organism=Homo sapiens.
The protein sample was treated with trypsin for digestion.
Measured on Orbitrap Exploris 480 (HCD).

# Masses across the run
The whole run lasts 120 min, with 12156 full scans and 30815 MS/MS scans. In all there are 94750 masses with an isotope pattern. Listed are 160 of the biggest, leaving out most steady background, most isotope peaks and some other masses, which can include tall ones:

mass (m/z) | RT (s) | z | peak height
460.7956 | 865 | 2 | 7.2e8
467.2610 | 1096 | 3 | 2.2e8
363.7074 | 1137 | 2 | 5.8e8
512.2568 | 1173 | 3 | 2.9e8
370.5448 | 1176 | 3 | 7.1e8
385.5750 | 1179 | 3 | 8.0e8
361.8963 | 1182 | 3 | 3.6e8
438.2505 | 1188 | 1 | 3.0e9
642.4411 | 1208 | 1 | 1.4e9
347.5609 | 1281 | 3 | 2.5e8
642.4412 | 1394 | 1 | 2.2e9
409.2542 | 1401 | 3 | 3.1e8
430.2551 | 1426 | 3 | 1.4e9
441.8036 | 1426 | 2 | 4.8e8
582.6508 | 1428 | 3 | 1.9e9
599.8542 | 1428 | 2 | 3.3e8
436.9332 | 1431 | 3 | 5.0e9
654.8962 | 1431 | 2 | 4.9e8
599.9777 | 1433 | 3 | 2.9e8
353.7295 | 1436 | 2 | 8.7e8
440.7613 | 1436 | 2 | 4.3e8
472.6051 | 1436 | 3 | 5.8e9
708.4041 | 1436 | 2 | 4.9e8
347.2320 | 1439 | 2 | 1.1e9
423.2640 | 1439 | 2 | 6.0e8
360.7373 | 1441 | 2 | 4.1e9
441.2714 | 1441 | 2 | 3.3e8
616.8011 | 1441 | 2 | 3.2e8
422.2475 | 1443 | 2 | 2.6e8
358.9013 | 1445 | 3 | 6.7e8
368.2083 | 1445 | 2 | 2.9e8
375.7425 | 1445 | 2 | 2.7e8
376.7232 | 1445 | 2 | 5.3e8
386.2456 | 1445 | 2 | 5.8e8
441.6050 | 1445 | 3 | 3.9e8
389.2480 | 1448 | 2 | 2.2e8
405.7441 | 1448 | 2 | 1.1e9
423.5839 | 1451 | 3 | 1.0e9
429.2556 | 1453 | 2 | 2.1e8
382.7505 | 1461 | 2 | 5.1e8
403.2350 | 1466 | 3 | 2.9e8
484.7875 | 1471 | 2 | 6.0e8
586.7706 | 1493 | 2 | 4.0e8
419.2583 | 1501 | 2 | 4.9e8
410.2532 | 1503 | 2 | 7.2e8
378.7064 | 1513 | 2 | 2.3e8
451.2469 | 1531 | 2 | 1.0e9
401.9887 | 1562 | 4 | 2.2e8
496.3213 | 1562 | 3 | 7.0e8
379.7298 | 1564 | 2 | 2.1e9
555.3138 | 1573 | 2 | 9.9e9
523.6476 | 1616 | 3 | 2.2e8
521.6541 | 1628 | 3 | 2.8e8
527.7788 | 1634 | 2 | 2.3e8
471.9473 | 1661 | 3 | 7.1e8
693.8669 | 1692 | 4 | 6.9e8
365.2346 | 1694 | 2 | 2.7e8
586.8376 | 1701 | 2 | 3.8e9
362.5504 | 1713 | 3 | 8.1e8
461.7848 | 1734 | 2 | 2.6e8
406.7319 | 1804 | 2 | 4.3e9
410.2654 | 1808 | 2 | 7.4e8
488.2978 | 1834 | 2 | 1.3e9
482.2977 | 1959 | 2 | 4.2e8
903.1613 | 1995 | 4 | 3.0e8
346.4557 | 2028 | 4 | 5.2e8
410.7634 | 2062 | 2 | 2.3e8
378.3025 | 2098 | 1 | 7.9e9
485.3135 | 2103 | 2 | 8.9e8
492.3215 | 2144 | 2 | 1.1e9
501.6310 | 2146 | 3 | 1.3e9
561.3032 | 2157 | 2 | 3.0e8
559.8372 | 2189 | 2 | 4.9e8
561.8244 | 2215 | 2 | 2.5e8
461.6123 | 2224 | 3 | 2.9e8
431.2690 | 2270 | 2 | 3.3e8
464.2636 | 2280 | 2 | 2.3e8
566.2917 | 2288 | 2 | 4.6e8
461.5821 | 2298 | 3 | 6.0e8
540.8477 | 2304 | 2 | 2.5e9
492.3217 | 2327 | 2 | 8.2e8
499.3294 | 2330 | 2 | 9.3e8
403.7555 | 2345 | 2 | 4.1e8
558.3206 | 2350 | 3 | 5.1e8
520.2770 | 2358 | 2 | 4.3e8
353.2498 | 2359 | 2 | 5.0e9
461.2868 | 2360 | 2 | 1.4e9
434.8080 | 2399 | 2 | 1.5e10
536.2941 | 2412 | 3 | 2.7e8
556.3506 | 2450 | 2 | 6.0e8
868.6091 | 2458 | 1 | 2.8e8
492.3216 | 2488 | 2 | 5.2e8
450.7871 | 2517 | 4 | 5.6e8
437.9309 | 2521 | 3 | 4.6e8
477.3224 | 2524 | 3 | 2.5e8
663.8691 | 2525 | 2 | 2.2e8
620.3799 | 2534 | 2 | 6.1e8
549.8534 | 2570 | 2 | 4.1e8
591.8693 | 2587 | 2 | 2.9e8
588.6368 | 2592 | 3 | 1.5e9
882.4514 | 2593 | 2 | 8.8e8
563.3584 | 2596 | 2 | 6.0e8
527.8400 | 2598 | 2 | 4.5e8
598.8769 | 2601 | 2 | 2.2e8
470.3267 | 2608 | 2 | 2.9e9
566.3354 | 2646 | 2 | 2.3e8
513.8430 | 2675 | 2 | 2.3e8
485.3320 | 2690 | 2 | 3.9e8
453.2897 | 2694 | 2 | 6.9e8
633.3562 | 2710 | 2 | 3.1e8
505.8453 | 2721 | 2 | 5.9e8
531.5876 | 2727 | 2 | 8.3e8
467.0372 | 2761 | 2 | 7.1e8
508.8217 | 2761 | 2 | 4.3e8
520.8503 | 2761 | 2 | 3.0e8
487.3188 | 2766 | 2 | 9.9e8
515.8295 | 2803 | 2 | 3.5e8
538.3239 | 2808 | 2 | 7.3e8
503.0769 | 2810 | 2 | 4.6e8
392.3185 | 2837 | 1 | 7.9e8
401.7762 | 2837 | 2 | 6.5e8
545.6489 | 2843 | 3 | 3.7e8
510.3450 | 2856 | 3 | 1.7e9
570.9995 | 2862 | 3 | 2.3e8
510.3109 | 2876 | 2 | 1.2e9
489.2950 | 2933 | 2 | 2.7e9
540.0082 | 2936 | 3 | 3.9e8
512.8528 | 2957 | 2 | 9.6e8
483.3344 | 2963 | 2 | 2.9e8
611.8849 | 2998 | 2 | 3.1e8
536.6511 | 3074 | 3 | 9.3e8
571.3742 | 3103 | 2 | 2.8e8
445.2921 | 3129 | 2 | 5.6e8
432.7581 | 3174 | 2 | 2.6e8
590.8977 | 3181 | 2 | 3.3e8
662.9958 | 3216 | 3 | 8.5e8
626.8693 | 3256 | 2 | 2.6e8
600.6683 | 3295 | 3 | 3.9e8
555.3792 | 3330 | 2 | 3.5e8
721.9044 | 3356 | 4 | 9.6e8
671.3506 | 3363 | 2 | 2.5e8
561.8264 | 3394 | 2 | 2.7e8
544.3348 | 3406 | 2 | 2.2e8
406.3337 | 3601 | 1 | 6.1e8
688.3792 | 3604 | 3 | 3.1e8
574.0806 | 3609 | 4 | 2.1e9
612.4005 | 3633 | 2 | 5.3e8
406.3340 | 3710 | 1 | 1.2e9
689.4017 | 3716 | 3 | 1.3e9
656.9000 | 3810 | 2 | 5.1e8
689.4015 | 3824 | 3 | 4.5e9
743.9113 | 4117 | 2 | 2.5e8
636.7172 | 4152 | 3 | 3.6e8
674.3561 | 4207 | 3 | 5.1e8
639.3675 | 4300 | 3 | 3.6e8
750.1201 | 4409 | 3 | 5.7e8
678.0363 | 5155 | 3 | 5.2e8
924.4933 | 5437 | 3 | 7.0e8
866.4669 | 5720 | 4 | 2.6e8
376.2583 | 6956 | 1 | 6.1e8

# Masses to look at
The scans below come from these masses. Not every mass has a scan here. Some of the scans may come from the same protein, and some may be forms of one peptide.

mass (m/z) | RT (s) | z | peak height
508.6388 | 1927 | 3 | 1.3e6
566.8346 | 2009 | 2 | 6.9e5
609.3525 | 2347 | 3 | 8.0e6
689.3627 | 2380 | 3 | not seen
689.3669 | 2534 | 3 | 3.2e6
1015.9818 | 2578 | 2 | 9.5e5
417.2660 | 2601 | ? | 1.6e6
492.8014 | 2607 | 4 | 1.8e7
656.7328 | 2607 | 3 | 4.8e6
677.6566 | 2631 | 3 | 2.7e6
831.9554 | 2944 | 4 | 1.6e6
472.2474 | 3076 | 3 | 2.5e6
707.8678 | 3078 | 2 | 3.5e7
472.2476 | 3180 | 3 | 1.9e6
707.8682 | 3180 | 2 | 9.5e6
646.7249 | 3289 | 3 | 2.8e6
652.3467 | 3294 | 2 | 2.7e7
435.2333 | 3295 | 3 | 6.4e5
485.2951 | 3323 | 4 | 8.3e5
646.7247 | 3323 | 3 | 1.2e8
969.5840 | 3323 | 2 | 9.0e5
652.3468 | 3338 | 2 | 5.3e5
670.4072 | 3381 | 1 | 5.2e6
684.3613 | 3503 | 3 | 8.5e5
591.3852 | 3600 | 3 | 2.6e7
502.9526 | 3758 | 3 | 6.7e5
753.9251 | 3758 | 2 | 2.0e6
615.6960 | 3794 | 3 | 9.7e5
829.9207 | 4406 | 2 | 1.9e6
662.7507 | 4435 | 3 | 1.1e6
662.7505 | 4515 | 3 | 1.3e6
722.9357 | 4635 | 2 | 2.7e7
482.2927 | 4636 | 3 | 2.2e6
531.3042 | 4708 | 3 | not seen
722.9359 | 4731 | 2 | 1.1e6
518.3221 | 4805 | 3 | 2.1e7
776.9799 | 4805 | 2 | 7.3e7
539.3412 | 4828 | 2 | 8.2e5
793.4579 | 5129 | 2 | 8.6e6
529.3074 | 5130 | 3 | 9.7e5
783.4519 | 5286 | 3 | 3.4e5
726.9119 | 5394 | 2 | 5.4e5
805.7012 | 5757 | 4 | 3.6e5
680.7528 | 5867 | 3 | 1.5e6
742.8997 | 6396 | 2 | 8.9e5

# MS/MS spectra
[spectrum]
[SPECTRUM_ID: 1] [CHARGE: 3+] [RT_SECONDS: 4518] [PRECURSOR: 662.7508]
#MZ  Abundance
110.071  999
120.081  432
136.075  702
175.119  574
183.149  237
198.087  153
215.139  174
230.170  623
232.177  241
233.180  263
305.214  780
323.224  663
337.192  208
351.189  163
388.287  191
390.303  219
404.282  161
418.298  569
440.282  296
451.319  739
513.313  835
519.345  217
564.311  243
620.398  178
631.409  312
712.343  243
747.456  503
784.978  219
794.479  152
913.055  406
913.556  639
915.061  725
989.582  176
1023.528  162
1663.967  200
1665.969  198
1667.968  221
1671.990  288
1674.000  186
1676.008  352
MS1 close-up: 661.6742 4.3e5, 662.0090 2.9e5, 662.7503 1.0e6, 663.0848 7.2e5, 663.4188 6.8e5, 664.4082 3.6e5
Marked peaks:
m/z 451.319: y1
m/z 620.398: y5++
m/z 784.978: y8++
m/z 418.298: b1
m/z 519.345: b2
m/z 747.456: b4
m/z 989.582: b6
m/z 390.303: a1
m/z 305.214: intact tag
Match: [+304.2071]-LTLDIQ[+0.9840]NK[+304.2071]K[+304.2071]
Match confidence: 95%
Protein: Apolipoprotein B-100 (APOB, P04114)

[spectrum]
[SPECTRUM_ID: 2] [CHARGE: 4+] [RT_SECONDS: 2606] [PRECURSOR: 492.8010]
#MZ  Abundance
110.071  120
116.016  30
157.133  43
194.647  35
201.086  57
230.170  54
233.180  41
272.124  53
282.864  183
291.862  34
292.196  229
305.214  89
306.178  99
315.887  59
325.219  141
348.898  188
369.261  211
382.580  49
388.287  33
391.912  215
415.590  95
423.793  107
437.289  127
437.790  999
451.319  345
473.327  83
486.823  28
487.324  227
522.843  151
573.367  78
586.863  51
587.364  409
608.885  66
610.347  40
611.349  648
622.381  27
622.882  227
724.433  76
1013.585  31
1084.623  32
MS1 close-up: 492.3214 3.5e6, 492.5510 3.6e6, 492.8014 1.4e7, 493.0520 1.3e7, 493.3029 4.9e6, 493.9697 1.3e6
Marked peaks:
m/z 451.319: y1
m/z 611.349: y2
m/z 306.178: y2++
m/z 724.433: y3
m/z 369.261: b1++
m/z 437.790: b2++
m/z 292.196: b2+++
m/z 487.324: b3++
m/z 325.219: b3+++
m/z 522.843: b4++
m/z 348.898: b4+++
m/z 587.364: b5++
m/z 391.912: b5+++
m/z 622.882: b6++
m/z 415.590: b6+++
m/z 201.086: int AE
m/z 272.124: int AEA
m/z 110.071: immonium H
m/z 305.214: intact tag
Match: [+304.2071]-K[+304.2071]HVAEAIC[+57.0215]K[+304.2071]
Match confidence: 99%
Protein: Apolipoprotein B-100 (APOB, P04114)

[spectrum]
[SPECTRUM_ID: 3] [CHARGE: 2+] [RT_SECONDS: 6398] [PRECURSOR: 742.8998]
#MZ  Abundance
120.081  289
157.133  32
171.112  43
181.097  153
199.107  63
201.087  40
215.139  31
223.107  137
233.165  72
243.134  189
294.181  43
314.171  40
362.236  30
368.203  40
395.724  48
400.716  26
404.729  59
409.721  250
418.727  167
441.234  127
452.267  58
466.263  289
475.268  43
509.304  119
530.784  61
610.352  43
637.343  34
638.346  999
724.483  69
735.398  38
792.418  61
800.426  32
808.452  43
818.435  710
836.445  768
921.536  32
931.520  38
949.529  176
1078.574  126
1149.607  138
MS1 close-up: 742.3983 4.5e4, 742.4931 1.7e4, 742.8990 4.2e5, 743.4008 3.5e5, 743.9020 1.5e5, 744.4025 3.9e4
Marked peaks:
m/z 223.107: y2
m/z 362.236: b1
m/z 509.304: b2
m/z 638.346: b3
m/z 735.398: b4
m/z 836.445: b5
m/z 949.529: b6
m/z 1078.574: b7
m/z 1149.607: b8
m/z 818.435: b5-H2O
m/z 931.520: b6-H2O
m/z 610.352: a3
m/z 808.452: a5
m/z 921.536: a6
m/z 171.112: int PT-CO
m/z 181.097: int PT-H2O
m/z 199.107: int PT
m/z 201.087: int EA
m/z 215.139: int TL
m/z 243.134: int LE
m/z 314.171: int LEA
m/z 441.234: int EPTL
m/z 120.081: immonium F
Match: [+304.2071]-GFEPTLEALFG
Match confidence: 99%
Protein: Apolipoprotein B-100 (APOB, P04114)

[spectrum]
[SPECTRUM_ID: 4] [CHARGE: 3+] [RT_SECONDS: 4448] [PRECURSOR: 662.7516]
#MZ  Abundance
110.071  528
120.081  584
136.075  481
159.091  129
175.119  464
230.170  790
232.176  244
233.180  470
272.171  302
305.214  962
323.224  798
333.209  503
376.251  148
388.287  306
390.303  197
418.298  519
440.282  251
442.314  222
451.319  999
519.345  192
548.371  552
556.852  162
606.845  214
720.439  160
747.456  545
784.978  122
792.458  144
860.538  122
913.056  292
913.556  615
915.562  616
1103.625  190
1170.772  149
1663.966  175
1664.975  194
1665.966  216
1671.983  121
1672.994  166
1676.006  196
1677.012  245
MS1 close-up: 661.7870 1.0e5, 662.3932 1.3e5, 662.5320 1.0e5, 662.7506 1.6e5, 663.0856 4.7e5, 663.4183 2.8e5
Same precursor as scan 1. A modification may sit on another residue here, which would move the fragments between the two sites. The peaks in common include scan 1's b1, b2, b4, y1 and y8++.
Marked peaks:
m/z 451.319: y1
m/z 442.314: y2++
m/z 784.978: y8++
m/z 418.298: b1
m/z 519.345: b2
m/z 747.456: b4
m/z 860.538: b5
m/z 1103.625: b7
m/z 390.303: a1
m/z 305.214: intact tag
Match: [+304.2071]-LTLDIQN[+0.9840]K[+304.2071]K[+304.2071]
Match confidence: 65%
Alternative assignments: [+304.2071]-LTLDIQ[+0.9840]NK[+304.2071]K[+304.2071] 35%
Protein: Apolipoprotein B-100 (APOB, P04114)

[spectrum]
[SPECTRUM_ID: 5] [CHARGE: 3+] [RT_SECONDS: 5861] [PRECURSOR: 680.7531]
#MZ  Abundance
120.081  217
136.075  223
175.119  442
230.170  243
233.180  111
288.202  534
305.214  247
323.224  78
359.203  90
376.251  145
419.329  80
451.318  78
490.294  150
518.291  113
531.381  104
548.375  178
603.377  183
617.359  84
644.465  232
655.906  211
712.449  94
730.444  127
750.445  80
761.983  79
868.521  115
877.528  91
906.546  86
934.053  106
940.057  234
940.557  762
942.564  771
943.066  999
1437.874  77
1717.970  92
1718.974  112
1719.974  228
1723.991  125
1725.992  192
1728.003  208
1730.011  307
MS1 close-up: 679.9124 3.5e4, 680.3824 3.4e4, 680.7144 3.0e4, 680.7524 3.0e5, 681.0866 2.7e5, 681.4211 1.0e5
Marked peaks: nothing assigned
Match: no confident match

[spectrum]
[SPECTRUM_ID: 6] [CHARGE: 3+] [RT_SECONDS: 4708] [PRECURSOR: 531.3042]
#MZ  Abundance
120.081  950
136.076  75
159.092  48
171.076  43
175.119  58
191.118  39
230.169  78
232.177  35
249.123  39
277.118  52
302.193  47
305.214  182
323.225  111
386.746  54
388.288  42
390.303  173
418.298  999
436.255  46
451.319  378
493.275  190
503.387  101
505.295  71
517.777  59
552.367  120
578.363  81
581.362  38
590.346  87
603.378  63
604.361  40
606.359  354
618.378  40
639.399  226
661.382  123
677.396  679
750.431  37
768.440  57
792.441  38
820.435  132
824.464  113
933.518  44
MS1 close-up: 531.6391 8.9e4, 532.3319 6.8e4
Marked peaks:
m/z 451.319: y1
m/z 552.367: y2
m/z 639.399: y3
m/z 768.440: y4
m/z 436.255: b1
m/z 493.275: b2
m/z 606.359: b3
m/z 677.396: b4
m/z 824.464: b5
m/z 750.431: y4-H2O
m/z 578.363: a3
m/z 249.123: int FE-CO
m/z 277.118: int FE
m/z 120.081: immonium F
m/z 305.214: intact tag
Match: [+304.2071]-MGLAFESTK[+304.2071]
Match confidence: 99%
Protein: Apolipoprotein B-100 (APOB, P04114)

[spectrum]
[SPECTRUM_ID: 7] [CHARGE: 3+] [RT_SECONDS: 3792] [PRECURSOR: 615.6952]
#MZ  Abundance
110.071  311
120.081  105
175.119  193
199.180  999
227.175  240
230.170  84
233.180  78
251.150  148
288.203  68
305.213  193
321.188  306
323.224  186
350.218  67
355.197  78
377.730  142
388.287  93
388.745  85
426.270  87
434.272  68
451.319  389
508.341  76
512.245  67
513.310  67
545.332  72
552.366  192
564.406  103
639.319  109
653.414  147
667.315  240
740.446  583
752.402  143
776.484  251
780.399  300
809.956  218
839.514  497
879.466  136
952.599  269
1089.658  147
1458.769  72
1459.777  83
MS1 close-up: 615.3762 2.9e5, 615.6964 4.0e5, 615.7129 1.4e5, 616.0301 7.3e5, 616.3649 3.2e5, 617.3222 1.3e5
Marked peaks:
m/z 451.319: y1
m/z 552.366: y2
m/z 653.414: y3
m/z 740.446: y4
m/z 839.514: y5
m/z 952.599: y6
m/z 1089.658: y7
m/z 545.332: y7++
m/z 809.956: y13++
m/z 227.175: b2
m/z 199.180: a2
m/z 251.150: int LH
m/z 350.218: int HLV
m/z 110.071: immonium H
m/z 305.213: intact tag
Match: LLSGGNTLHLVSTTK[+304.2071]
Match confidence: 99%
Protein: Apolipoprotein B-100 (APOB, P04114)

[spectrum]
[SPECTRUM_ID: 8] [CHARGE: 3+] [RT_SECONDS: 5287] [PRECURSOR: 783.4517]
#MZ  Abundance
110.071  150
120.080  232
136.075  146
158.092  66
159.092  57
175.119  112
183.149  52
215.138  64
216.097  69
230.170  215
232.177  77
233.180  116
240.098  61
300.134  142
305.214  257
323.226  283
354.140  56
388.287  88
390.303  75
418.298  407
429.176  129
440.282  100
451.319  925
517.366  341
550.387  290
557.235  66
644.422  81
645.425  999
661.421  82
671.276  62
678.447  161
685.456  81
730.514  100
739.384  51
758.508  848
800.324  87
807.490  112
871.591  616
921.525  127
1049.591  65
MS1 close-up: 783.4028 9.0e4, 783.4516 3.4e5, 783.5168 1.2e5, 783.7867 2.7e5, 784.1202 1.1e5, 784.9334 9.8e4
Marked peaks:
m/z 451.319: y1
m/z 550.387: y2
m/z 678.447: y3
m/z 807.490: y4
m/z 921.525: y5
m/z 1049.591: y6
m/z 739.384: y9++
m/z 418.298: b1
m/z 517.366: b2
m/z 645.425: b3
m/z 758.508: b4
m/z 871.591: b5
m/z 661.421: y3-NH3
m/z 390.303: a1
m/z 730.514: a4
m/z 300.134: int PW[+15.9949]
m/z 429.176: int PW[+15.9949]E
m/z 557.235: int PW[+15.9949]EQ
m/z 671.276: int PW[+15.9949]EQN
m/z 800.324: int PW[+15.9949]EQNE
m/z 159.092: immonium W
m/z 305.214: intact tag
Match: [+304.2071]-IVQILPW[+15.9949]EQNEQVK[+304.2071]
Match confidence: 40%
Alternative assignments: [+304.2071]-IVQILP[+15.9949]WEQNEQVK[+304.2071] 35%
Protein: Apolipoprotein B-100 (APOB, P04114), if the peptide is right

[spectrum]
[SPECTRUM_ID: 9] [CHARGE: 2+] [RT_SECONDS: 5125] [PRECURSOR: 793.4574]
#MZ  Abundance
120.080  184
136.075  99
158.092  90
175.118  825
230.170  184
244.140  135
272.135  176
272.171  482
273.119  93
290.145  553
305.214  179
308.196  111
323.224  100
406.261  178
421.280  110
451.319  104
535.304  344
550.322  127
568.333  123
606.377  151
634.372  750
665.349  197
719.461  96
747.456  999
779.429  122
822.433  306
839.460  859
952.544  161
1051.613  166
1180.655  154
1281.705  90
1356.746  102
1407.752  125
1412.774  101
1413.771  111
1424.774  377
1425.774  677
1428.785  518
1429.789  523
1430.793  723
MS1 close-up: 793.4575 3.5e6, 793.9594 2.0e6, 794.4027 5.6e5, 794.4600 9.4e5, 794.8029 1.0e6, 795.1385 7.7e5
Marked peaks:
m/z 175.118: y1
m/z 290.145: y2
m/z 839.460: y7
m/z 952.544: y8
m/z 1051.613: y9
m/z 1180.655: y10
m/z 406.261: b1
m/z 535.304: b2
m/z 634.372: b3
m/z 747.456: b4
m/z 158.092: y1-NH3
m/z 272.135: y2-H2O
m/z 273.119: y2-NH3
m/z 822.433: y7-NH3
m/z 606.377: a3
m/z 719.461: a4
m/z 308.196: int IPP
m/z 421.280: int IPPL
m/z 550.322: int PPLIE
m/z 665.349: int PPLIEN[+0.9840]
m/z 305.214: intact tag
Match: [+304.2071]-TEVIPPLIEN[+0.9840]R
Match confidence: 99%
Protein: Apolipoprotein B-100 (APOB, P04114)

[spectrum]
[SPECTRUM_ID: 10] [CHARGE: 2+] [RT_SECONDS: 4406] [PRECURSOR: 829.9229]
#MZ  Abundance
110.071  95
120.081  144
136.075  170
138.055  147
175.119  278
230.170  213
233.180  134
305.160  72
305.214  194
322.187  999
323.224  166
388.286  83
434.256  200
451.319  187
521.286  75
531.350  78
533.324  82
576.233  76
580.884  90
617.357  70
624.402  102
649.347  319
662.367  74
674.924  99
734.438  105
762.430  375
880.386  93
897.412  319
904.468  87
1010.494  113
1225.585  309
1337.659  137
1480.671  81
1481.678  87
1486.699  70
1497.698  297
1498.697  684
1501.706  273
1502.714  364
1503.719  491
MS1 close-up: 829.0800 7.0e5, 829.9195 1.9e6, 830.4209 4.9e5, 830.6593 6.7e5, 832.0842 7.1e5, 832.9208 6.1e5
Marked peaks:
m/z 175.119: y1
m/z 322.187: y2
m/z 897.412: y7
m/z 1010.494: y8
m/z 1225.585: y10
m/z 434.256: b1
m/z 521.286: b2
m/z 649.347: b3
m/z 762.430: b4
m/z 1337.659: b9
m/z 305.160: y2-NH3
m/z 880.386: y7-NH3
m/z 734.438: a4
m/z 576.233: int PTVM[+31.9898]D
m/z 120.081: immonium F
m/z 305.214: intact tag
Match: [+304.2071]-ESQLPTVM[+31.9898]DFR
Match confidence: 85%
Protein: Apolipoprotein B-100 (APOB, P04114)

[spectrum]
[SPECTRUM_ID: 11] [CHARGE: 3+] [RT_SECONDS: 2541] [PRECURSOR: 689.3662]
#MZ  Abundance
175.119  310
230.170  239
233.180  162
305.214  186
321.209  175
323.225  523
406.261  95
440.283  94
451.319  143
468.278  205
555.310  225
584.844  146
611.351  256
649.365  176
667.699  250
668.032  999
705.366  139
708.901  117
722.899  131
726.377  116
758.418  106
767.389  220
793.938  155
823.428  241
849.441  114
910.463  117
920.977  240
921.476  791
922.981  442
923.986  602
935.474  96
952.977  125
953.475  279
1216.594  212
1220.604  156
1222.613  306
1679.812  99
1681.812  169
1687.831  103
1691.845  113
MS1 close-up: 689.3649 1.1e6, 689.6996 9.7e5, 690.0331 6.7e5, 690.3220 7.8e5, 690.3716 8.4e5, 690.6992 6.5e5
Marked peaks:
m/z 175.119: y1
m/z 406.261: b1
m/z 584.844: b5++
m/z 649.365: b6++
m/z 722.899: b7++
m/z 758.418: b8++
m/z 793.938: b9++
m/z 705.366: y7-CH4SO
m/z 668.032: prec-CH4SO+++
m/z 305.214: intact tag
Match: [+304.2071]-TK[+304.2071]NSEEFAAAM[+15.9949]SR
Match confidence: 90%
Protein: Apolipoprotein B-100 (APOB, P04114)

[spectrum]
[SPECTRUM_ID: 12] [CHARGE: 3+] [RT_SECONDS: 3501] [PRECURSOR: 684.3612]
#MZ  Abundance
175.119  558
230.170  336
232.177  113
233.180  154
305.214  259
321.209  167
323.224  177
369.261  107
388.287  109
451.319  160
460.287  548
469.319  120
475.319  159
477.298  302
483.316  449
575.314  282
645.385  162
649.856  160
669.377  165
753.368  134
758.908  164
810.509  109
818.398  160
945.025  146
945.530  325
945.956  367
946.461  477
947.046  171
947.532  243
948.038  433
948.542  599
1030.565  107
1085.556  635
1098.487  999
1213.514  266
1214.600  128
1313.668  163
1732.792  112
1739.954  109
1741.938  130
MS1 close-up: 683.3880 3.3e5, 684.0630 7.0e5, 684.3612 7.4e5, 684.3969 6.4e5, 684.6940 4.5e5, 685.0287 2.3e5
Marked peaks:
m/z 175.119: y1
m/z 753.368: y7
m/z 1098.487: y10
m/z 1213.514: y11
m/z 477.298: b3++
m/z 649.856: b6++
m/z 758.908: b8++
m/z 305.214: intact tag
Match: [+304.2071]-TK[+304.2071]N[+0.9840]SEEFAAAMSR
Match confidence: 75%
Protein: Apolipoprotein B-100 (APOB, P04114), if the peptide is right

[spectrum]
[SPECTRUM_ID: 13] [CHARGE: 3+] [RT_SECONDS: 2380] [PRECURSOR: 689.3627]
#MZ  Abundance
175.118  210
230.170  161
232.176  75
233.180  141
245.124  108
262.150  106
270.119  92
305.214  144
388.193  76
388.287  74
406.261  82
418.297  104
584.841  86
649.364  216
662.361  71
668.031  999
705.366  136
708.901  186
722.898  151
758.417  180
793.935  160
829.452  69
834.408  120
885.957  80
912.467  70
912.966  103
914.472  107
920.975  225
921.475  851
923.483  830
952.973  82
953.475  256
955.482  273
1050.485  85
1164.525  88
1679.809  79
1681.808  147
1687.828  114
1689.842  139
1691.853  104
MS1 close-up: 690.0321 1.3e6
Same precursor as scan 11, but 3 min earlier. The peaks in common include that scan's b1, b5++, b6++, b7++, b8++, b9++ and y1.
Marked peaks:
m/z 175.118: y1
m/z 262.150: y2
m/z 406.261: b1
m/z 584.841: b5++
m/z 649.364: b6++
m/z 722.898: b7++
m/z 758.417: b8++
m/z 793.935: b9++
m/z 829.452: b10++
m/z 245.124: y2-NH3
m/z 705.366: y7-CH4SO
m/z 834.408: y8-CH4SO
m/z 1050.485: y10-CH4SO
m/z 1164.525: y11-CH4SO
m/z 668.031: prec-CH4SO+++
m/z 305.214: intact tag
Match: [+304.2071]-TK[+304.2071]NSEEFAAAM[+15.9949]SR
Match confidence: 99%
Protein: Apolipoprotein B-100 (APOB, P04114)

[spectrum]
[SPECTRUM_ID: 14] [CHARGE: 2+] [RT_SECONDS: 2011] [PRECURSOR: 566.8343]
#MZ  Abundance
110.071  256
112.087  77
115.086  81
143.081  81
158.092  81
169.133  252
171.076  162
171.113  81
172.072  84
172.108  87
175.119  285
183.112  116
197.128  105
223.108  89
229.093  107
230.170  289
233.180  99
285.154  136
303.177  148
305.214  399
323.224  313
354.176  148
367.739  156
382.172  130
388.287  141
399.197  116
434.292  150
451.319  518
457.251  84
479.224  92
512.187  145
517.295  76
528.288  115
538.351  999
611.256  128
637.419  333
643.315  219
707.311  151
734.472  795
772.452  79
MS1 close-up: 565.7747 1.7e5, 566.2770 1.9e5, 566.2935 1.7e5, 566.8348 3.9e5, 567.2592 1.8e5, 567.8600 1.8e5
Marked peaks:
m/z 451.319: y1
m/z 538.351: y2
m/z 637.419: y3
m/z 734.472: y4
m/z 367.739: y4++
m/z 171.113: b2
m/z 285.154: b3
m/z 399.197: b4
m/z 434.292: y1-NH3
m/z 382.172: b4-NH3
m/z 479.224: b5-NH3
m/z 169.133: int PV-CO
m/z 172.072: int GN
m/z 197.128: int PV
m/z 229.093: int NN
m/z 305.214: intact tag
Match: LGNNPVSK[+304.2071]
Match confidence: 99%
Protein: Apolipoprotein B-100 (APOB, P04114)

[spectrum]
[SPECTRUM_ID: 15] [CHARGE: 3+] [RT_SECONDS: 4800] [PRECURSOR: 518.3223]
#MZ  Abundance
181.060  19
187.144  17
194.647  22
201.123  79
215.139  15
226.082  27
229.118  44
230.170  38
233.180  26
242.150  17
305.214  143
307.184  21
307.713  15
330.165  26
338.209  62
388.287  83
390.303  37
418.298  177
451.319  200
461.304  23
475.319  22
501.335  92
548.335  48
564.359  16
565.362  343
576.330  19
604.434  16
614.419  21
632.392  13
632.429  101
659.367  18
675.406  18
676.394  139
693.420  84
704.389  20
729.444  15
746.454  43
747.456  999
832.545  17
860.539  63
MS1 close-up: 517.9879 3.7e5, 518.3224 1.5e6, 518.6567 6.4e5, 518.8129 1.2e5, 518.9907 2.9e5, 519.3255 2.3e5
Compared with scan 1, the neutral mass is about 433.29 Da lighter. Shared peaks include scan 1's b1, b4 and y1.
Marked peaks:
m/z 451.319: y1
m/z 565.362: y2
m/z 693.420: y3
m/z 418.298: b1
m/z 632.429: b3
m/z 747.456: b4
m/z 860.539: b5
m/z 548.335: y2-NH3
m/z 675.406: y3-H2O
m/z 676.394: y3-NH3
m/z 501.335: b2-H2O
m/z 614.419: b3-H2O
m/z 729.444: b4-H2O
m/z 390.303: a1
m/z 604.434: a3
m/z 832.545: a5
m/z 187.144: int TL-CO
m/z 201.123: int LD-CO
m/z 215.139: int TL
m/z 229.118: int LD
m/z 242.150: int IQ
m/z 330.165: int TLD
m/z 305.214: intact tag
Match: [+304.2071]-LTLDIQNK[+304.2071]
Match confidence: 99%
Protein: Apolipoprotein B-100 (APOB, P04114)

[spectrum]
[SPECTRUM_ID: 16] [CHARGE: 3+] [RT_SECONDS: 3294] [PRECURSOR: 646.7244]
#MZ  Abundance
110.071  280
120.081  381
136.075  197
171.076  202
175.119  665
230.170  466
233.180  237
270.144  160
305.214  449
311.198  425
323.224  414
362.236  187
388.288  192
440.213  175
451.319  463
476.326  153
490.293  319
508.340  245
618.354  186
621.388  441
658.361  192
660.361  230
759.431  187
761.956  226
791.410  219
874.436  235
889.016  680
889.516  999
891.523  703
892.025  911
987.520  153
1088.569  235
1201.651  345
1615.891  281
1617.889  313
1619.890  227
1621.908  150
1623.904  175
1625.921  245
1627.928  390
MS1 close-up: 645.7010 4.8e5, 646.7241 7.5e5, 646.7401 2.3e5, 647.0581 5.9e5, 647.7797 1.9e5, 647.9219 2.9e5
Marked peaks:
m/z 175.119: y1
m/z 658.361: y5
m/z 874.436: y7
m/z 987.520: y8
m/z 1088.569: y9
m/z 1201.651: y10
m/z 476.326: b3++
m/z 761.956: b8++
m/z 305.214: intact tag
Match: [+304.2071]-K[+304.2071]LTISEQNIQR
Match confidence: 99%
Protein: Apolipoprotein B-100 (APOB, P04114)

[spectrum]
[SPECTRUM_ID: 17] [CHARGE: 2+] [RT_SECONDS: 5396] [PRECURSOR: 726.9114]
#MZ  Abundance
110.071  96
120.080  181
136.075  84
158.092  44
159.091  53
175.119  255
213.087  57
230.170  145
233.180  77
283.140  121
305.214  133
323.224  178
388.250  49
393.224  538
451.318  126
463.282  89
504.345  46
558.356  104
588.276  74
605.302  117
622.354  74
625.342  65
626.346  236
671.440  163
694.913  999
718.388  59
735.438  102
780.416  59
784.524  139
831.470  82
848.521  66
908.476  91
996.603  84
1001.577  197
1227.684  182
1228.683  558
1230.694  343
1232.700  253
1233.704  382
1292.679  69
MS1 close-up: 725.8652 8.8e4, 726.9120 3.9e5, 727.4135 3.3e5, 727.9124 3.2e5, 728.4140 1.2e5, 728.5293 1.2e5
Marked peaks:
m/z 175.119: y1
m/z 393.224: y3
m/z 605.302: y5
m/z 718.388: y6
m/z 831.470: y7
m/z 1001.577: y9
m/z 622.354: b3
m/z 735.438: b4
m/z 848.521: b5
m/z 158.092: y1-NH3
m/z 588.276: y5-NH3
m/z 558.356: b3-CH4SO
m/z 671.440: b4-CH4SO
m/z 784.524: b5-CH4SO
m/z 996.603: b7-CH4SO
m/z 694.913: prec-CH4SO++
m/z 120.080: immonium F
m/z 305.214: intact tag
Match: [+304.2071]-M[+15.9949]GIIIPDFAR
Match confidence: 99%
Protein: Apolipoprotein B-100 (APOB, P04114)

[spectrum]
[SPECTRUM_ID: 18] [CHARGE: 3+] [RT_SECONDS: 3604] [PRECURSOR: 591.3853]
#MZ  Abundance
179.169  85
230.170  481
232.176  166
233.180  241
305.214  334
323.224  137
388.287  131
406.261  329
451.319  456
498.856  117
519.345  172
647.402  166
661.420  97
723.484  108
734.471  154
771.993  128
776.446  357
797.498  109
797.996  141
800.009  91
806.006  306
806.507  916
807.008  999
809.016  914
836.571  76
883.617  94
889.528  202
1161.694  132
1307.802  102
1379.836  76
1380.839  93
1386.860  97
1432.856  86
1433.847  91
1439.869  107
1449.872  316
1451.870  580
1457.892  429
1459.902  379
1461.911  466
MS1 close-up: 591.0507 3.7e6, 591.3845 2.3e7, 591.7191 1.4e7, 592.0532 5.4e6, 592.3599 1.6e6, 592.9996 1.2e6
Marked peaks:
m/z 451.319: y1
m/z 883.617: y2
m/z 498.856: y3++
m/z 406.261: b1
m/z 519.345: b2
m/z 647.402: b3
m/z 776.446: b4
m/z 889.528: b5
m/z 661.420: b6++
m/z 305.214: intact tag
Match: [+304.2071]-TLQELK[+304.2071]K[+304.2071]
Match confidence: 99%
Protein: Apolipoprotein B-100 (APOB, P04114)

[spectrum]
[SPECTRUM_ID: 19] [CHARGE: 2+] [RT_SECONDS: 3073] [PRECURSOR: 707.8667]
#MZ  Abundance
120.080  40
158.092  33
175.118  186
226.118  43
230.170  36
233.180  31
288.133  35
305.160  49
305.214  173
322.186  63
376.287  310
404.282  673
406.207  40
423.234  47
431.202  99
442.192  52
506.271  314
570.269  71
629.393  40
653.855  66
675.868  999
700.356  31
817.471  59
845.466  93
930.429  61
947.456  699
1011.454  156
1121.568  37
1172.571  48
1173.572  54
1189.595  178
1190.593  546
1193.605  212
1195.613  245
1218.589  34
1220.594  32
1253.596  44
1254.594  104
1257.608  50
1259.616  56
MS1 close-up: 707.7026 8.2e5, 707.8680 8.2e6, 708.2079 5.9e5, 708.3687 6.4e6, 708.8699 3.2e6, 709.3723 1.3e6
Marked peaks:
m/z 175.118: y1
m/z 322.186: y2
m/z 423.234: y3
m/z 570.269: y4
m/z 1011.454: y8
m/z 404.282: b1
m/z 629.393: b3
m/z 845.466: b5
m/z 158.092: y1-NH3
m/z 305.160: y2-NH3
m/z 406.207: y3-NH3
m/z 506.271: y4-CH4SO
m/z 947.456: y8-CH4SO
m/z 376.287: a1
m/z 817.471: a5
m/z 675.868: prec-CH4SO++
m/z 442.192: int PQTD
m/z 120.080: immonium F
m/z 305.214: intact tag
Match: [+304.2071]-VPQTDM[+15.9949]TFR
Match confidence: 99%
Protein: Apolipoprotein B-100 (APOB, P04114)

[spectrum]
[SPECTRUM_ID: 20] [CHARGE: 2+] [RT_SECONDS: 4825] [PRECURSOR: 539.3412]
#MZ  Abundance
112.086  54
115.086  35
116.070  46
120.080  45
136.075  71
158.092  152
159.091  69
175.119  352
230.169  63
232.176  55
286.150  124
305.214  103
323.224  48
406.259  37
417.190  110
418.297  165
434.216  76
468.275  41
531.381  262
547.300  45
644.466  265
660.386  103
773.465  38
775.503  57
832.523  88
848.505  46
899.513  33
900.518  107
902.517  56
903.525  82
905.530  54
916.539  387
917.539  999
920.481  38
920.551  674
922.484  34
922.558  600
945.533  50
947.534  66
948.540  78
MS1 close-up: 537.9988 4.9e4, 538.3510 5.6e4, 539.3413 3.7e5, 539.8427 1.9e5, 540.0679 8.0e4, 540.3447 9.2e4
Marked peaks:
m/z 175.119: y1
m/z 434.216: y4
m/z 547.300: y5
m/z 660.386: y6
m/z 418.297: b1
m/z 531.381: b2
m/z 644.466: b3
m/z 775.503: b4
m/z 832.523: b5
m/z 158.092: y1-NH3
m/z 286.150: y3-NH3
m/z 417.190: y4-NH3
m/z 112.086: immonium R-NH3
m/z 305.214: intact tag
Match: [+304.2071]-LLLMGAR
Match confidence: 99%
Protein: Apolipoprotein B-100 (APOB, P04114)

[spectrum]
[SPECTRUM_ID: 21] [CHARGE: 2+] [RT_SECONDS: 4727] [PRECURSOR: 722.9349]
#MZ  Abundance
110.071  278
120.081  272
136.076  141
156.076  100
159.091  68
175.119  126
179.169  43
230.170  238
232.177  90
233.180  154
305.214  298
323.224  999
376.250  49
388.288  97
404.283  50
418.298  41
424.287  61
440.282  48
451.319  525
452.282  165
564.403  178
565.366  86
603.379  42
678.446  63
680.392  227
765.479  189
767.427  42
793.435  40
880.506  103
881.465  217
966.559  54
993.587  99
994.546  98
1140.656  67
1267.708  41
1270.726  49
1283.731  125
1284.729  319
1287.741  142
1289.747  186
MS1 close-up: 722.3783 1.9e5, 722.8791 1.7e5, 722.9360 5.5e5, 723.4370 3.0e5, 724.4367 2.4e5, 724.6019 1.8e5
Marked peaks:
m/z 451.319: y1
m/z 564.403: y2
m/z 678.446: y3
m/z 765.479: y4
m/z 880.506: y5
m/z 993.587: y6
m/z 452.282: b1
m/z 565.366: b2
m/z 680.392: b3
m/z 767.427: b4
m/z 881.465: b5
m/z 994.546: b6
m/z 424.287: a1
m/z 966.559: a6
m/z 120.081: immonium F
m/z 305.214: intact tag
Match: [+304.2071]-FLDSNIK[+304.2071]
Match confidence: 99%
Protein: Apolipoprotein B-100 (APOB, P04114)

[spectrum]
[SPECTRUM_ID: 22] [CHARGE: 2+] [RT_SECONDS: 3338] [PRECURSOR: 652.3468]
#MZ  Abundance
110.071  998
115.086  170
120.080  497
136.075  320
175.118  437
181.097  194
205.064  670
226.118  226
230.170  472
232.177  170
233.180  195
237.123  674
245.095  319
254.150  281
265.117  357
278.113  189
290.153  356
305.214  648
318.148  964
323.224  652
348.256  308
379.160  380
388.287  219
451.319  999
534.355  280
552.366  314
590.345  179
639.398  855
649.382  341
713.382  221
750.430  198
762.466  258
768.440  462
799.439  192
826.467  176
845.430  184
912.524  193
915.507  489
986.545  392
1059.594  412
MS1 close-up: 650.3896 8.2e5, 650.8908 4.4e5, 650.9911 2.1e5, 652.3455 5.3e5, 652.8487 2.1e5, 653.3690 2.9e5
Relative to scan 6, this peptide measures about 288.21 Da lighter. The peaks in common include scan 6's y1, y2, y3 and y4. Moved by the same mass: scan 6's b2 to 205.064, b3 to 318.148.
Marked peaks:
m/z 451.319: y1
m/z 552.366: y2
m/z 639.398: y3
m/z 768.440: y4
m/z 915.507: y5
m/z 986.545: y6
m/z 205.064: b2
m/z 318.148: b3
m/z 534.355: y2-H2O
m/z 750.430: y4-H2O
m/z 254.150: b3-CH4SO
m/z 290.153: a3
m/z 120.080: immonium F
m/z 305.214: intact tag
Match: M[+15.9949]GLAFESTK[+304.2071]
Match confidence: 99%
Protein: Apolipoprotein B-100 (APOB, P04114)

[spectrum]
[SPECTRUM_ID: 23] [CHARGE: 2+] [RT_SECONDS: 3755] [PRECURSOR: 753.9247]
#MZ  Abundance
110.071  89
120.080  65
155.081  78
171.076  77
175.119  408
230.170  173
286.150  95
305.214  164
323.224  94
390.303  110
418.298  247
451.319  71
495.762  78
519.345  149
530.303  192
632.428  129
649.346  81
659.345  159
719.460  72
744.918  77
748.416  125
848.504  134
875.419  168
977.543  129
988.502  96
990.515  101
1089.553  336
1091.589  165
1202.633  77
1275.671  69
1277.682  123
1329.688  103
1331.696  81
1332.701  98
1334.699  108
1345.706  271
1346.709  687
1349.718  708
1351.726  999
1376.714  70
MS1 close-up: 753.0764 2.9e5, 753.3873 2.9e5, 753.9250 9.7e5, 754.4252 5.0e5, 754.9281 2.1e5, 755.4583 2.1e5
Marked peaks:
m/z 175.119: y1
m/z 530.303: y4
m/z 659.345: y5
m/z 875.419: y7
m/z 988.502: y8
m/z 1089.553: y9
m/z 418.298: b1
m/z 519.345: b2
m/z 632.428: b3
m/z 719.460: b4
m/z 848.504: b5
m/z 977.543: b6
m/z 1091.589: b7
m/z 286.150: y2-NH3
m/z 390.303: a1
m/z 744.918: prec-H2O++
m/z 305.214: intact tag
Match: [+304.2071]-LTISEQ[+0.9840]NIQR
Match confidence: 99%
Protein: Apolipoprotein B-100 (APOB, P04114)

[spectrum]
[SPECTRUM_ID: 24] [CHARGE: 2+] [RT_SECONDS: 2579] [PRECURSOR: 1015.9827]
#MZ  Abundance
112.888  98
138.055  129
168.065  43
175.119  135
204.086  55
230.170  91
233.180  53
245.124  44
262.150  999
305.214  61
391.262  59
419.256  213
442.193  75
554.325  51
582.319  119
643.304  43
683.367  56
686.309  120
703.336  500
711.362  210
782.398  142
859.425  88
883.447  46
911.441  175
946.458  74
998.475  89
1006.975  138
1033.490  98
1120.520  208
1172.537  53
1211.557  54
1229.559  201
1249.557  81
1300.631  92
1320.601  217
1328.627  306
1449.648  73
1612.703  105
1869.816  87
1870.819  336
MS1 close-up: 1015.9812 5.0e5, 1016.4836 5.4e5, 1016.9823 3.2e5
Marked peaks:
m/z 175.119: y1
m/z 262.150: y2
m/z 703.336: y7
m/z 859.425: y9
m/z 946.458: y10
m/z 1033.490: y11
m/z 1120.520: y12
m/z 1249.557: y13
m/z 1320.601: y14
m/z 1449.648: y15
m/z 1612.703: y16
m/z 419.256: b1
m/z 582.319: b2
m/z 711.362: b3
m/z 782.398: b4
m/z 911.441: b5
m/z 998.475: b6
m/z 1172.537: b8
m/z 1229.559: b9
m/z 1328.627: b10
m/z 245.124: y2-NH3
m/z 686.309: y7-NH3
m/z 1211.557: b9-H2O
m/z 391.262: a1
m/z 554.325: a2
m/z 683.367: a3
m/z 883.447: a5
m/z 1300.631: a10
m/z 1006.975: prec-H2O++
m/z 442.193: int PGTAD
m/z 305.214: intact tag
Match: [+304.2071]-NYEAESSSGVPGTADSR
Match confidence: 99%
Protein: Apolipoprotein B-100 (APOB, P04114)

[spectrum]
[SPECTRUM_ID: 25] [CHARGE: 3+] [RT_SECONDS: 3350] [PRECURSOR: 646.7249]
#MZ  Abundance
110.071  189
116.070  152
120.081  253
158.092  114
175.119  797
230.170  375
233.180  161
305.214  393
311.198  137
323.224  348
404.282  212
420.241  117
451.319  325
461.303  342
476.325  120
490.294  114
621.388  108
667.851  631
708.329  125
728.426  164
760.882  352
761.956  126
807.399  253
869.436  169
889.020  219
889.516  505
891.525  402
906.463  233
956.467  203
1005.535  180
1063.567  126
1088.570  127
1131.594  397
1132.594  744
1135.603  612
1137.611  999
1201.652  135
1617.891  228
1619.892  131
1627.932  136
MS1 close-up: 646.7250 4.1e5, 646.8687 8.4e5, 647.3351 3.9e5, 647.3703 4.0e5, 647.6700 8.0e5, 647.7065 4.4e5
The same precursor as scan 16. Recurring here: that scan's b3++, b8++, y1, y9 and y10.
Marked peaks:
m/z 175.119: y1
m/z 1088.570: y9
m/z 1201.652: y10
m/z 476.325: b3++
m/z 761.956: b8++
m/z 158.092: y1-NH3
m/z 305.214: intact tag
Match: [+304.2071]-K[+304.2071]LTISEQNIQR
Match confidence: 90%
Protein: Apolipoprotein B-100 (APOB, P04114)

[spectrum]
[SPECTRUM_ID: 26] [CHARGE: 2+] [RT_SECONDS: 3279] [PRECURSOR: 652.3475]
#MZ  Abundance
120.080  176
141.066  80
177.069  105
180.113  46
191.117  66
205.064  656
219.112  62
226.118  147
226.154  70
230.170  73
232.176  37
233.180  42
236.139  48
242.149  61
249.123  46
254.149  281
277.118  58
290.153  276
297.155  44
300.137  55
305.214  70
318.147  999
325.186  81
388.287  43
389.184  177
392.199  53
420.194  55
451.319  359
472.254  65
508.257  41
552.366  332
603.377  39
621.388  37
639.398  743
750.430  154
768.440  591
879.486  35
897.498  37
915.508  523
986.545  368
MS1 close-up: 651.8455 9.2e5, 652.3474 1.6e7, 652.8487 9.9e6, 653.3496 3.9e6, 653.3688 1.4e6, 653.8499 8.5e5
Same precursor as scan 22. Shared peaks include scan 22's b2, b3, y1, y2, y3, y4, y5 and y6.
Marked peaks:
m/z 451.319: y1
m/z 552.366: y2
m/z 639.398: y3
m/z 768.440: y4
m/z 915.508: y5
m/z 986.545: y6
m/z 205.064: b2
m/z 318.147: b3
m/z 389.184: b4
m/z 621.388: y3-H2O
m/z 750.430: y4-H2O
m/z 897.498: y5-H2O
m/z 141.066: b2-CH4SO
m/z 254.149: b3-CH4SO
m/z 300.137: b3-H2O
m/z 325.186: b4-CH4SO
m/z 472.254: b5-CH4SO
m/z 177.069: a2
m/z 290.153: a3
m/z 191.117: int AF-CO
m/z 219.112: int AF
m/z 242.149: int GLA
m/z 249.123: int FE-CO
m/z 277.118: int FE
m/z 120.080: immonium F
m/z 305.214: intact tag
Match: M[+15.9949]GLAFESTK[+304.2071]
Match confidence: 99%
Protein: Apolipoprotein B-100 (APOB, P04114)

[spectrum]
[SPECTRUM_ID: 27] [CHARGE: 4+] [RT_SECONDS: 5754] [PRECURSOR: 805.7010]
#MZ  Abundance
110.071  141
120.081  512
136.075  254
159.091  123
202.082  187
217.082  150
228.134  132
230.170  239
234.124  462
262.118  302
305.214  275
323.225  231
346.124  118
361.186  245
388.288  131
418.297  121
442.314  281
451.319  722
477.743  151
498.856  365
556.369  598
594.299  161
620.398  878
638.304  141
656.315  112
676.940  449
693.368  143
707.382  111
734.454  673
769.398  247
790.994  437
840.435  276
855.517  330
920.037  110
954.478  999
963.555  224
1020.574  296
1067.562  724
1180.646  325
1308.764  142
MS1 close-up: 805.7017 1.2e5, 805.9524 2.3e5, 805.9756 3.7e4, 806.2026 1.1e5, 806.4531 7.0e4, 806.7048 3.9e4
Marked peaks:
m/z 451.319: y1
m/z 442.314: y2++
m/z 498.856: y3++
m/z 556.369: y4++
m/z 620.398: y5++
m/z 676.940: y6++
m/z 734.454: y7++
m/z 790.994: y8++
m/z 855.517: y9++
m/z 920.037: y10++
m/z 963.555: y11++
m/z 1020.574: y12++
m/z 262.118: b2
m/z 361.186: b3
m/z 656.315: b6
m/z 769.398: b7
m/z 840.435: b8
m/z 954.478: b9
m/z 477.743: b9++
m/z 1067.562: b10
m/z 1180.646: b11
m/z 638.304: b6-H2O
m/z 234.124: a2
m/z 202.082: int NS
m/z 217.082: int SE
m/z 228.134: int NI
m/z 346.124: int SEE
m/z 110.071: immonium H
m/z 120.081: immonium F
m/z 305.214: intact tag
Match: NFVASHIANILNSEELDIQDLK[+304.2071]K[+304.2071]
Match confidence: 99%
Protein: Apolipoprotein B-100 (APOB, P04114)

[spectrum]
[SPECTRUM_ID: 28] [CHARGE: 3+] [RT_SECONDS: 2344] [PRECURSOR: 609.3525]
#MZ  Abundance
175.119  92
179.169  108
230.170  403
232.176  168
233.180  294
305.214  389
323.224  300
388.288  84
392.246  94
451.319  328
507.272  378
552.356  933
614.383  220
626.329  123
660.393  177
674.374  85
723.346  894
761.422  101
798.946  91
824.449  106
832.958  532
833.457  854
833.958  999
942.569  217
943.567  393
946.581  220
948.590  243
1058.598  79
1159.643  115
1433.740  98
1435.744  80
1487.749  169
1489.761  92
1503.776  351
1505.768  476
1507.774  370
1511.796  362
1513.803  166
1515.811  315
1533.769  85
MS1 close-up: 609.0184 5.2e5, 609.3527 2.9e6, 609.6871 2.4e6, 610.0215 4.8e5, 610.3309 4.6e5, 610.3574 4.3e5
Marked peaks:
m/z 451.319: y1
m/z 614.383: y2
m/z 552.356: y4++
m/z 660.393: y6++
m/z 392.246: b1
m/z 507.272: b2
m/z 723.346: b4
m/z 305.214: intact tag
Match: [+304.2071]-SDTN[+0.9840]GK[+304.2071]YK[+304.2071]
Match confidence: 99%
Protein: Apolipoprotein B-100 (APOB, P04114)

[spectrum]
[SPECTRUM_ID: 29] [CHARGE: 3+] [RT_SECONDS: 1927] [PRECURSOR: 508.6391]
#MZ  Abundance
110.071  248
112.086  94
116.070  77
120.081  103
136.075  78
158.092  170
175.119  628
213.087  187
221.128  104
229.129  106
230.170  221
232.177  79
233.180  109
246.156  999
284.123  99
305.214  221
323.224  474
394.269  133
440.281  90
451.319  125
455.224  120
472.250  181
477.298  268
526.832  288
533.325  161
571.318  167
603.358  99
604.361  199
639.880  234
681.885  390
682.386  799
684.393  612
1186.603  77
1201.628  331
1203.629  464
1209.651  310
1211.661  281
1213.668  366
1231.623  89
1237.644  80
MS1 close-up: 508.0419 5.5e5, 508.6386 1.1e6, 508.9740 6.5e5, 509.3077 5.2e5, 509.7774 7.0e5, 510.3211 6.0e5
Marked peaks:
m/z 175.119: y1
m/z 246.156: y2
m/z 472.250: y4
m/z 571.318: y5
m/z 477.298: b3++
m/z 526.832: b4++
m/z 639.880: b6++
m/z 158.092: y1-NH3
m/z 229.129: y2-NH3
m/z 455.224: y4-NH3
m/z 112.086: immonium R-NH3
m/z 305.214: intact tag
Match: [+304.2071]-SK[+304.2071]EVPEAR
Match confidence: 95%
Protein: Apolipoprotein B-100 (APOB, P04114)

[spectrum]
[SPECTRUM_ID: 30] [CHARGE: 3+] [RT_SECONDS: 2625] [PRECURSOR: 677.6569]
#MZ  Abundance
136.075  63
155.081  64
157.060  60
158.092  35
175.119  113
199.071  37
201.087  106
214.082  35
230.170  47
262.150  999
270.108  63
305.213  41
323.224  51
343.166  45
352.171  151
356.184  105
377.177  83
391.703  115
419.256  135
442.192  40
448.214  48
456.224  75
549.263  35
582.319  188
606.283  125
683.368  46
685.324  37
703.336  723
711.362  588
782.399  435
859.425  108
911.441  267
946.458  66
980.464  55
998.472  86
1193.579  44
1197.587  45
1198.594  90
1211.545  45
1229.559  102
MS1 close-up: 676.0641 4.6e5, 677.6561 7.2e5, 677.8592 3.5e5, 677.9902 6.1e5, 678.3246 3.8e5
The same neutral mass as scan 24, at another charge. The peaks in common include scan 24's b5, b6, b9, y1, y2, y7, y9 and y10.
Marked peaks:
m/z 175.119: y1
m/z 262.150: y2
m/z 377.177: y3
m/z 448.214: y4
m/z 549.263: y5
m/z 606.283: y6
m/z 703.336: y7
m/z 352.171: y7++
m/z 859.425: y9
m/z 946.458: y10
m/z 419.256: b1
m/z 582.319: b2
m/z 711.362: b3
m/z 782.399: b4
m/z 911.441: b5
m/z 998.472: b6
m/z 1229.559: b9
m/z 158.092: y1-NH3
m/z 685.324: y7-H2O
m/z 343.166: y7-H2O++
m/z 980.464: b6-H2O
m/z 1211.545: b9-H2O
m/z 683.368: a3
m/z 155.081: int PG
m/z 201.087: int EA
m/z 442.192: int PGTAD
m/z 136.075: immonium Y
m/z 305.213: intact tag
Match: [+304.2071]-NYEAESSSGVPGTADSR
Match confidence: 99%
Protein: Apolipoprotein B-100 (APOB, P04114)

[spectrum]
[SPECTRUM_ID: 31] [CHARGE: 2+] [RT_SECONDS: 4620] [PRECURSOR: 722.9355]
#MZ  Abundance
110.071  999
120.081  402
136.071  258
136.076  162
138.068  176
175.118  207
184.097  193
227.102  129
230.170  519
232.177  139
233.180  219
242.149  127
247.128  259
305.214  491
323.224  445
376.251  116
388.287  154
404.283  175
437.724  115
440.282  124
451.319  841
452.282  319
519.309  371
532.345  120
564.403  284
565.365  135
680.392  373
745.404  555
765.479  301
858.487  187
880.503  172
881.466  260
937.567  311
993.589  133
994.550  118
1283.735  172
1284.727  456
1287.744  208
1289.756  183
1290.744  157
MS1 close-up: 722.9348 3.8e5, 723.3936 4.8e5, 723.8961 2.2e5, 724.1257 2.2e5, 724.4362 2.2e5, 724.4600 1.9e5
Same precursor as scan 21, but 2 min earlier. Shared peaks include scan 21's b3, b5, b6, y1, y2, y4, y5 and y6.
Marked peaks:
m/z 451.319: y1
m/z 564.403: y2
m/z 765.479: y4
m/z 880.503: y5
m/z 993.589: y6
m/z 452.282: b1
m/z 565.365: b2
m/z 680.392: b3
m/z 881.466: b5
m/z 994.550: b6
m/z 120.081: immonium F
m/z 305.214: intact tag
Match: [+304.2071]-FLDSNIK[+304.2071]
Match confidence: 99%
Protein: Apolipoprotein B-100 (APOB, P04114)

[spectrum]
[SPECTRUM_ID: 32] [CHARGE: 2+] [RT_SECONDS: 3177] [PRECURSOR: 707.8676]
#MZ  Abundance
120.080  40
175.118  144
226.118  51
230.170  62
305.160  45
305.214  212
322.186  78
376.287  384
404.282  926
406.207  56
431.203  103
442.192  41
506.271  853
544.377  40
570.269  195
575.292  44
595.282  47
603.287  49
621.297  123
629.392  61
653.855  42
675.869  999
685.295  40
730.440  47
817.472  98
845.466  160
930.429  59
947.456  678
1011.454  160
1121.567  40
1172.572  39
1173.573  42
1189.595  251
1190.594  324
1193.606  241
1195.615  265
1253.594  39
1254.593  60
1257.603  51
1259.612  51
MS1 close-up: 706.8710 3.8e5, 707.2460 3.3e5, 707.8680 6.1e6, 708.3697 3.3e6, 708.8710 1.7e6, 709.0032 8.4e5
Same precursor as scan 19, but 2 min later. The peaks in common include that scan's b1, b3, b5, y1, y2, y4 and y8.
Marked peaks:
m/z 175.118: y1
m/z 322.186: y2
m/z 570.269: y4
m/z 685.295: y5
m/z 1011.454: y8
m/z 404.282: b1
m/z 629.392: b3
m/z 730.440: b4
m/z 845.466: b5
m/z 305.160: y2-NH3
m/z 406.207: y3-NH3
m/z 506.271: y4-CH4SO
m/z 621.297: y5-CH4SO
m/z 947.456: y8-CH4SO
m/z 376.287: a1
m/z 817.472: a5
m/z 675.869: prec-CH4SO++
m/z 442.192: int PQTD
m/z 120.080: immonium F
m/z 305.214: intact tag
Match: [+304.2071]-VPQTDM[+15.9949]TFR
Match confidence: 99%
Protein: Apolipoprotein B-100 (APOB, P04114)

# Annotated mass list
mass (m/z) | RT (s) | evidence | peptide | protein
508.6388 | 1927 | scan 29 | [+304.2071]-SK[+304.2071]EVPEAR | APOB
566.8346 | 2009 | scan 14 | LGNNPVSK[+304.2071] | APOB
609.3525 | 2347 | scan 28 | [+304.2071]-SDTN[+0.9840]GK[+304.2071]YK[+304.2071] | APOB
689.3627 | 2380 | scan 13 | [+304.2071]-TK[+304.2071]NSEEFAAAM[+15.9949]SR | APOB
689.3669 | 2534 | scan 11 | [+304.2071]-TK[+304.2071]NSEEFAAAM[+15.9949]SR | APOB
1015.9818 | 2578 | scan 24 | [+304.2071]-NYEAESSSGVPGTADSR | APOB
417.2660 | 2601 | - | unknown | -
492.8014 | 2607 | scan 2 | [+304.2071]-K[+304.2071]HVAEAIC[+57.0215]K[+304.2071] | APOB
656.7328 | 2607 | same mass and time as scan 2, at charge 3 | [+304.2071]-K[+304.2071]HVAEAIC[+57.0215]K[+304.2071] | APOB
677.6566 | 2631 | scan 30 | [+304.2071]-NYEAESSSGVPGTADSR | APOB
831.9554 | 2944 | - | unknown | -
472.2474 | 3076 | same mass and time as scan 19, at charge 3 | [+304.2071]-VPQTDM[+15.9949]TFR | APOB
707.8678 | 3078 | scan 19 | [+304.2071]-VPQTDM[+15.9949]TFR | APOB
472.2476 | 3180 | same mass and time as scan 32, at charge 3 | [+304.2071]-VPQTDM[+15.9949]TFR | APOB
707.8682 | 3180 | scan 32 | [+304.2071]-VPQTDM[+15.9949]TFR | APOB
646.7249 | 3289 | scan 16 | [+304.2071]-K[+304.2071]LTISEQNIQR | APOB
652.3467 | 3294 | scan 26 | M[+15.9949]GLAFESTK[+304.2071] | APOB
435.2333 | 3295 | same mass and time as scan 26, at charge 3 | M[+15.9949]GLAFESTK[+304.2071] | APOB
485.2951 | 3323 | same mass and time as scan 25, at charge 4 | [+304.2071]-K[+304.2071]LTISEQNIQR | APOB
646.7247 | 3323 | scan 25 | [+304.2071]-K[+304.2071]LTISEQNIQR | APOB
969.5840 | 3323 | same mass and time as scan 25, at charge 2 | [+304.2071]-K[+304.2071]LTISEQNIQR | APOB
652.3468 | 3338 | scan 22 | M[+15.9949]GLAFESTK[+304.2071] | APOB
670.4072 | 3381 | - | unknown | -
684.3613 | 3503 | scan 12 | [+304.2071]-TK[+304.2071]N[+0.9840]SEEFAAAMSR (uncertain) | APOB, if the peptide is right
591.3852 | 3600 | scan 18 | [+304.2071]-TLQELK[+304.2071]K[+304.2071] | APOB
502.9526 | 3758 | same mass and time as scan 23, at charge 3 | [+304.2071]-LTISEQ[+0.9840]NIQR | APOB
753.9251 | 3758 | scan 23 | [+304.2071]-LTISEQ[+0.9840]NIQR | APOB
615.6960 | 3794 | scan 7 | LLSGGNTLHLVSTTK[+304.2071] | APOB
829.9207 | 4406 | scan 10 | [+304.2071]-ESQLPTVM[+31.9898]DFR | APOB
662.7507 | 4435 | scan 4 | [+304.2071]-LTLDIQN[+0.9840]K[+304.2071]K[+304.2071] (site uncertain) | APOB
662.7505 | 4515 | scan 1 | [+304.2071]-LTLDIQ[+0.9840]NK[+304.2071]K[+304.2071] | APOB
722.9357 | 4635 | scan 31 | [+304.2071]-FLDSNIK[+304.2071] | APOB
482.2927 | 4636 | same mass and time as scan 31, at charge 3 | [+304.2071]-FLDSNIK[+304.2071] | APOB
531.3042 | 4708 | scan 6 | [+304.2071]-MGLAFESTK[+304.2071] | APOB
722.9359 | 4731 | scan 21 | [+304.2071]-FLDSNIK[+304.2071] | APOB
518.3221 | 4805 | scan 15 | [+304.2071]-LTLDIQNK[+304.2071] | APOB
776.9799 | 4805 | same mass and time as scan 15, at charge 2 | [+304.2071]-LTLDIQNK[+304.2071] | APOB
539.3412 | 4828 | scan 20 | [+304.2071]-LLLMGAR | APOB
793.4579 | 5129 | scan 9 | [+304.2071]-TEVIPPLIEN[+0.9840]R | APOB
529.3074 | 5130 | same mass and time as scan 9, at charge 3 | [+304.2071]-TEVIPPLIEN[+0.9840]R | APOB
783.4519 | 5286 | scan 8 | [+304.2071]-IVQILPW[+15.9949]EQNEQVK[+304.2071] (only a guess) | APOB, if the peptide is right
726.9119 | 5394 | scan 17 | [+304.2071]-M[+15.9949]GIIIPDFAR | APOB
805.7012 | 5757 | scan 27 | NFVASHIANILNSEELDIQDLK[+304.2071]K[+304.2071] | APOB
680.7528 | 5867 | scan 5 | unknown | -
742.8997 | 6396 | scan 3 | [+304.2071]-GFEPTLEALFG | APOB

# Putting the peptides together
- Scans 1, 2, 3, 4, 6, 7, 9, 10, 11, 13, 14, 15, 16, 17, 18, 19, 20, 21, 22, 23, 24, 25, 26, 27, 28, 29, 30, 31 and 32: 21 peptides of Apolipoprotein B-100 (APOB, P04114). These scans cover residues 55-71, 116-128, 254-262, 306-314, 328-344, 591-613, 621-631, 696-706, 767-774, 798-804, 887-896, 935-960, 1092-1100, 1216-1224, 1430-1436, 1443-1450 and 1572-1579 of its 4563 residues. Scans 8 and 12 may belong here too.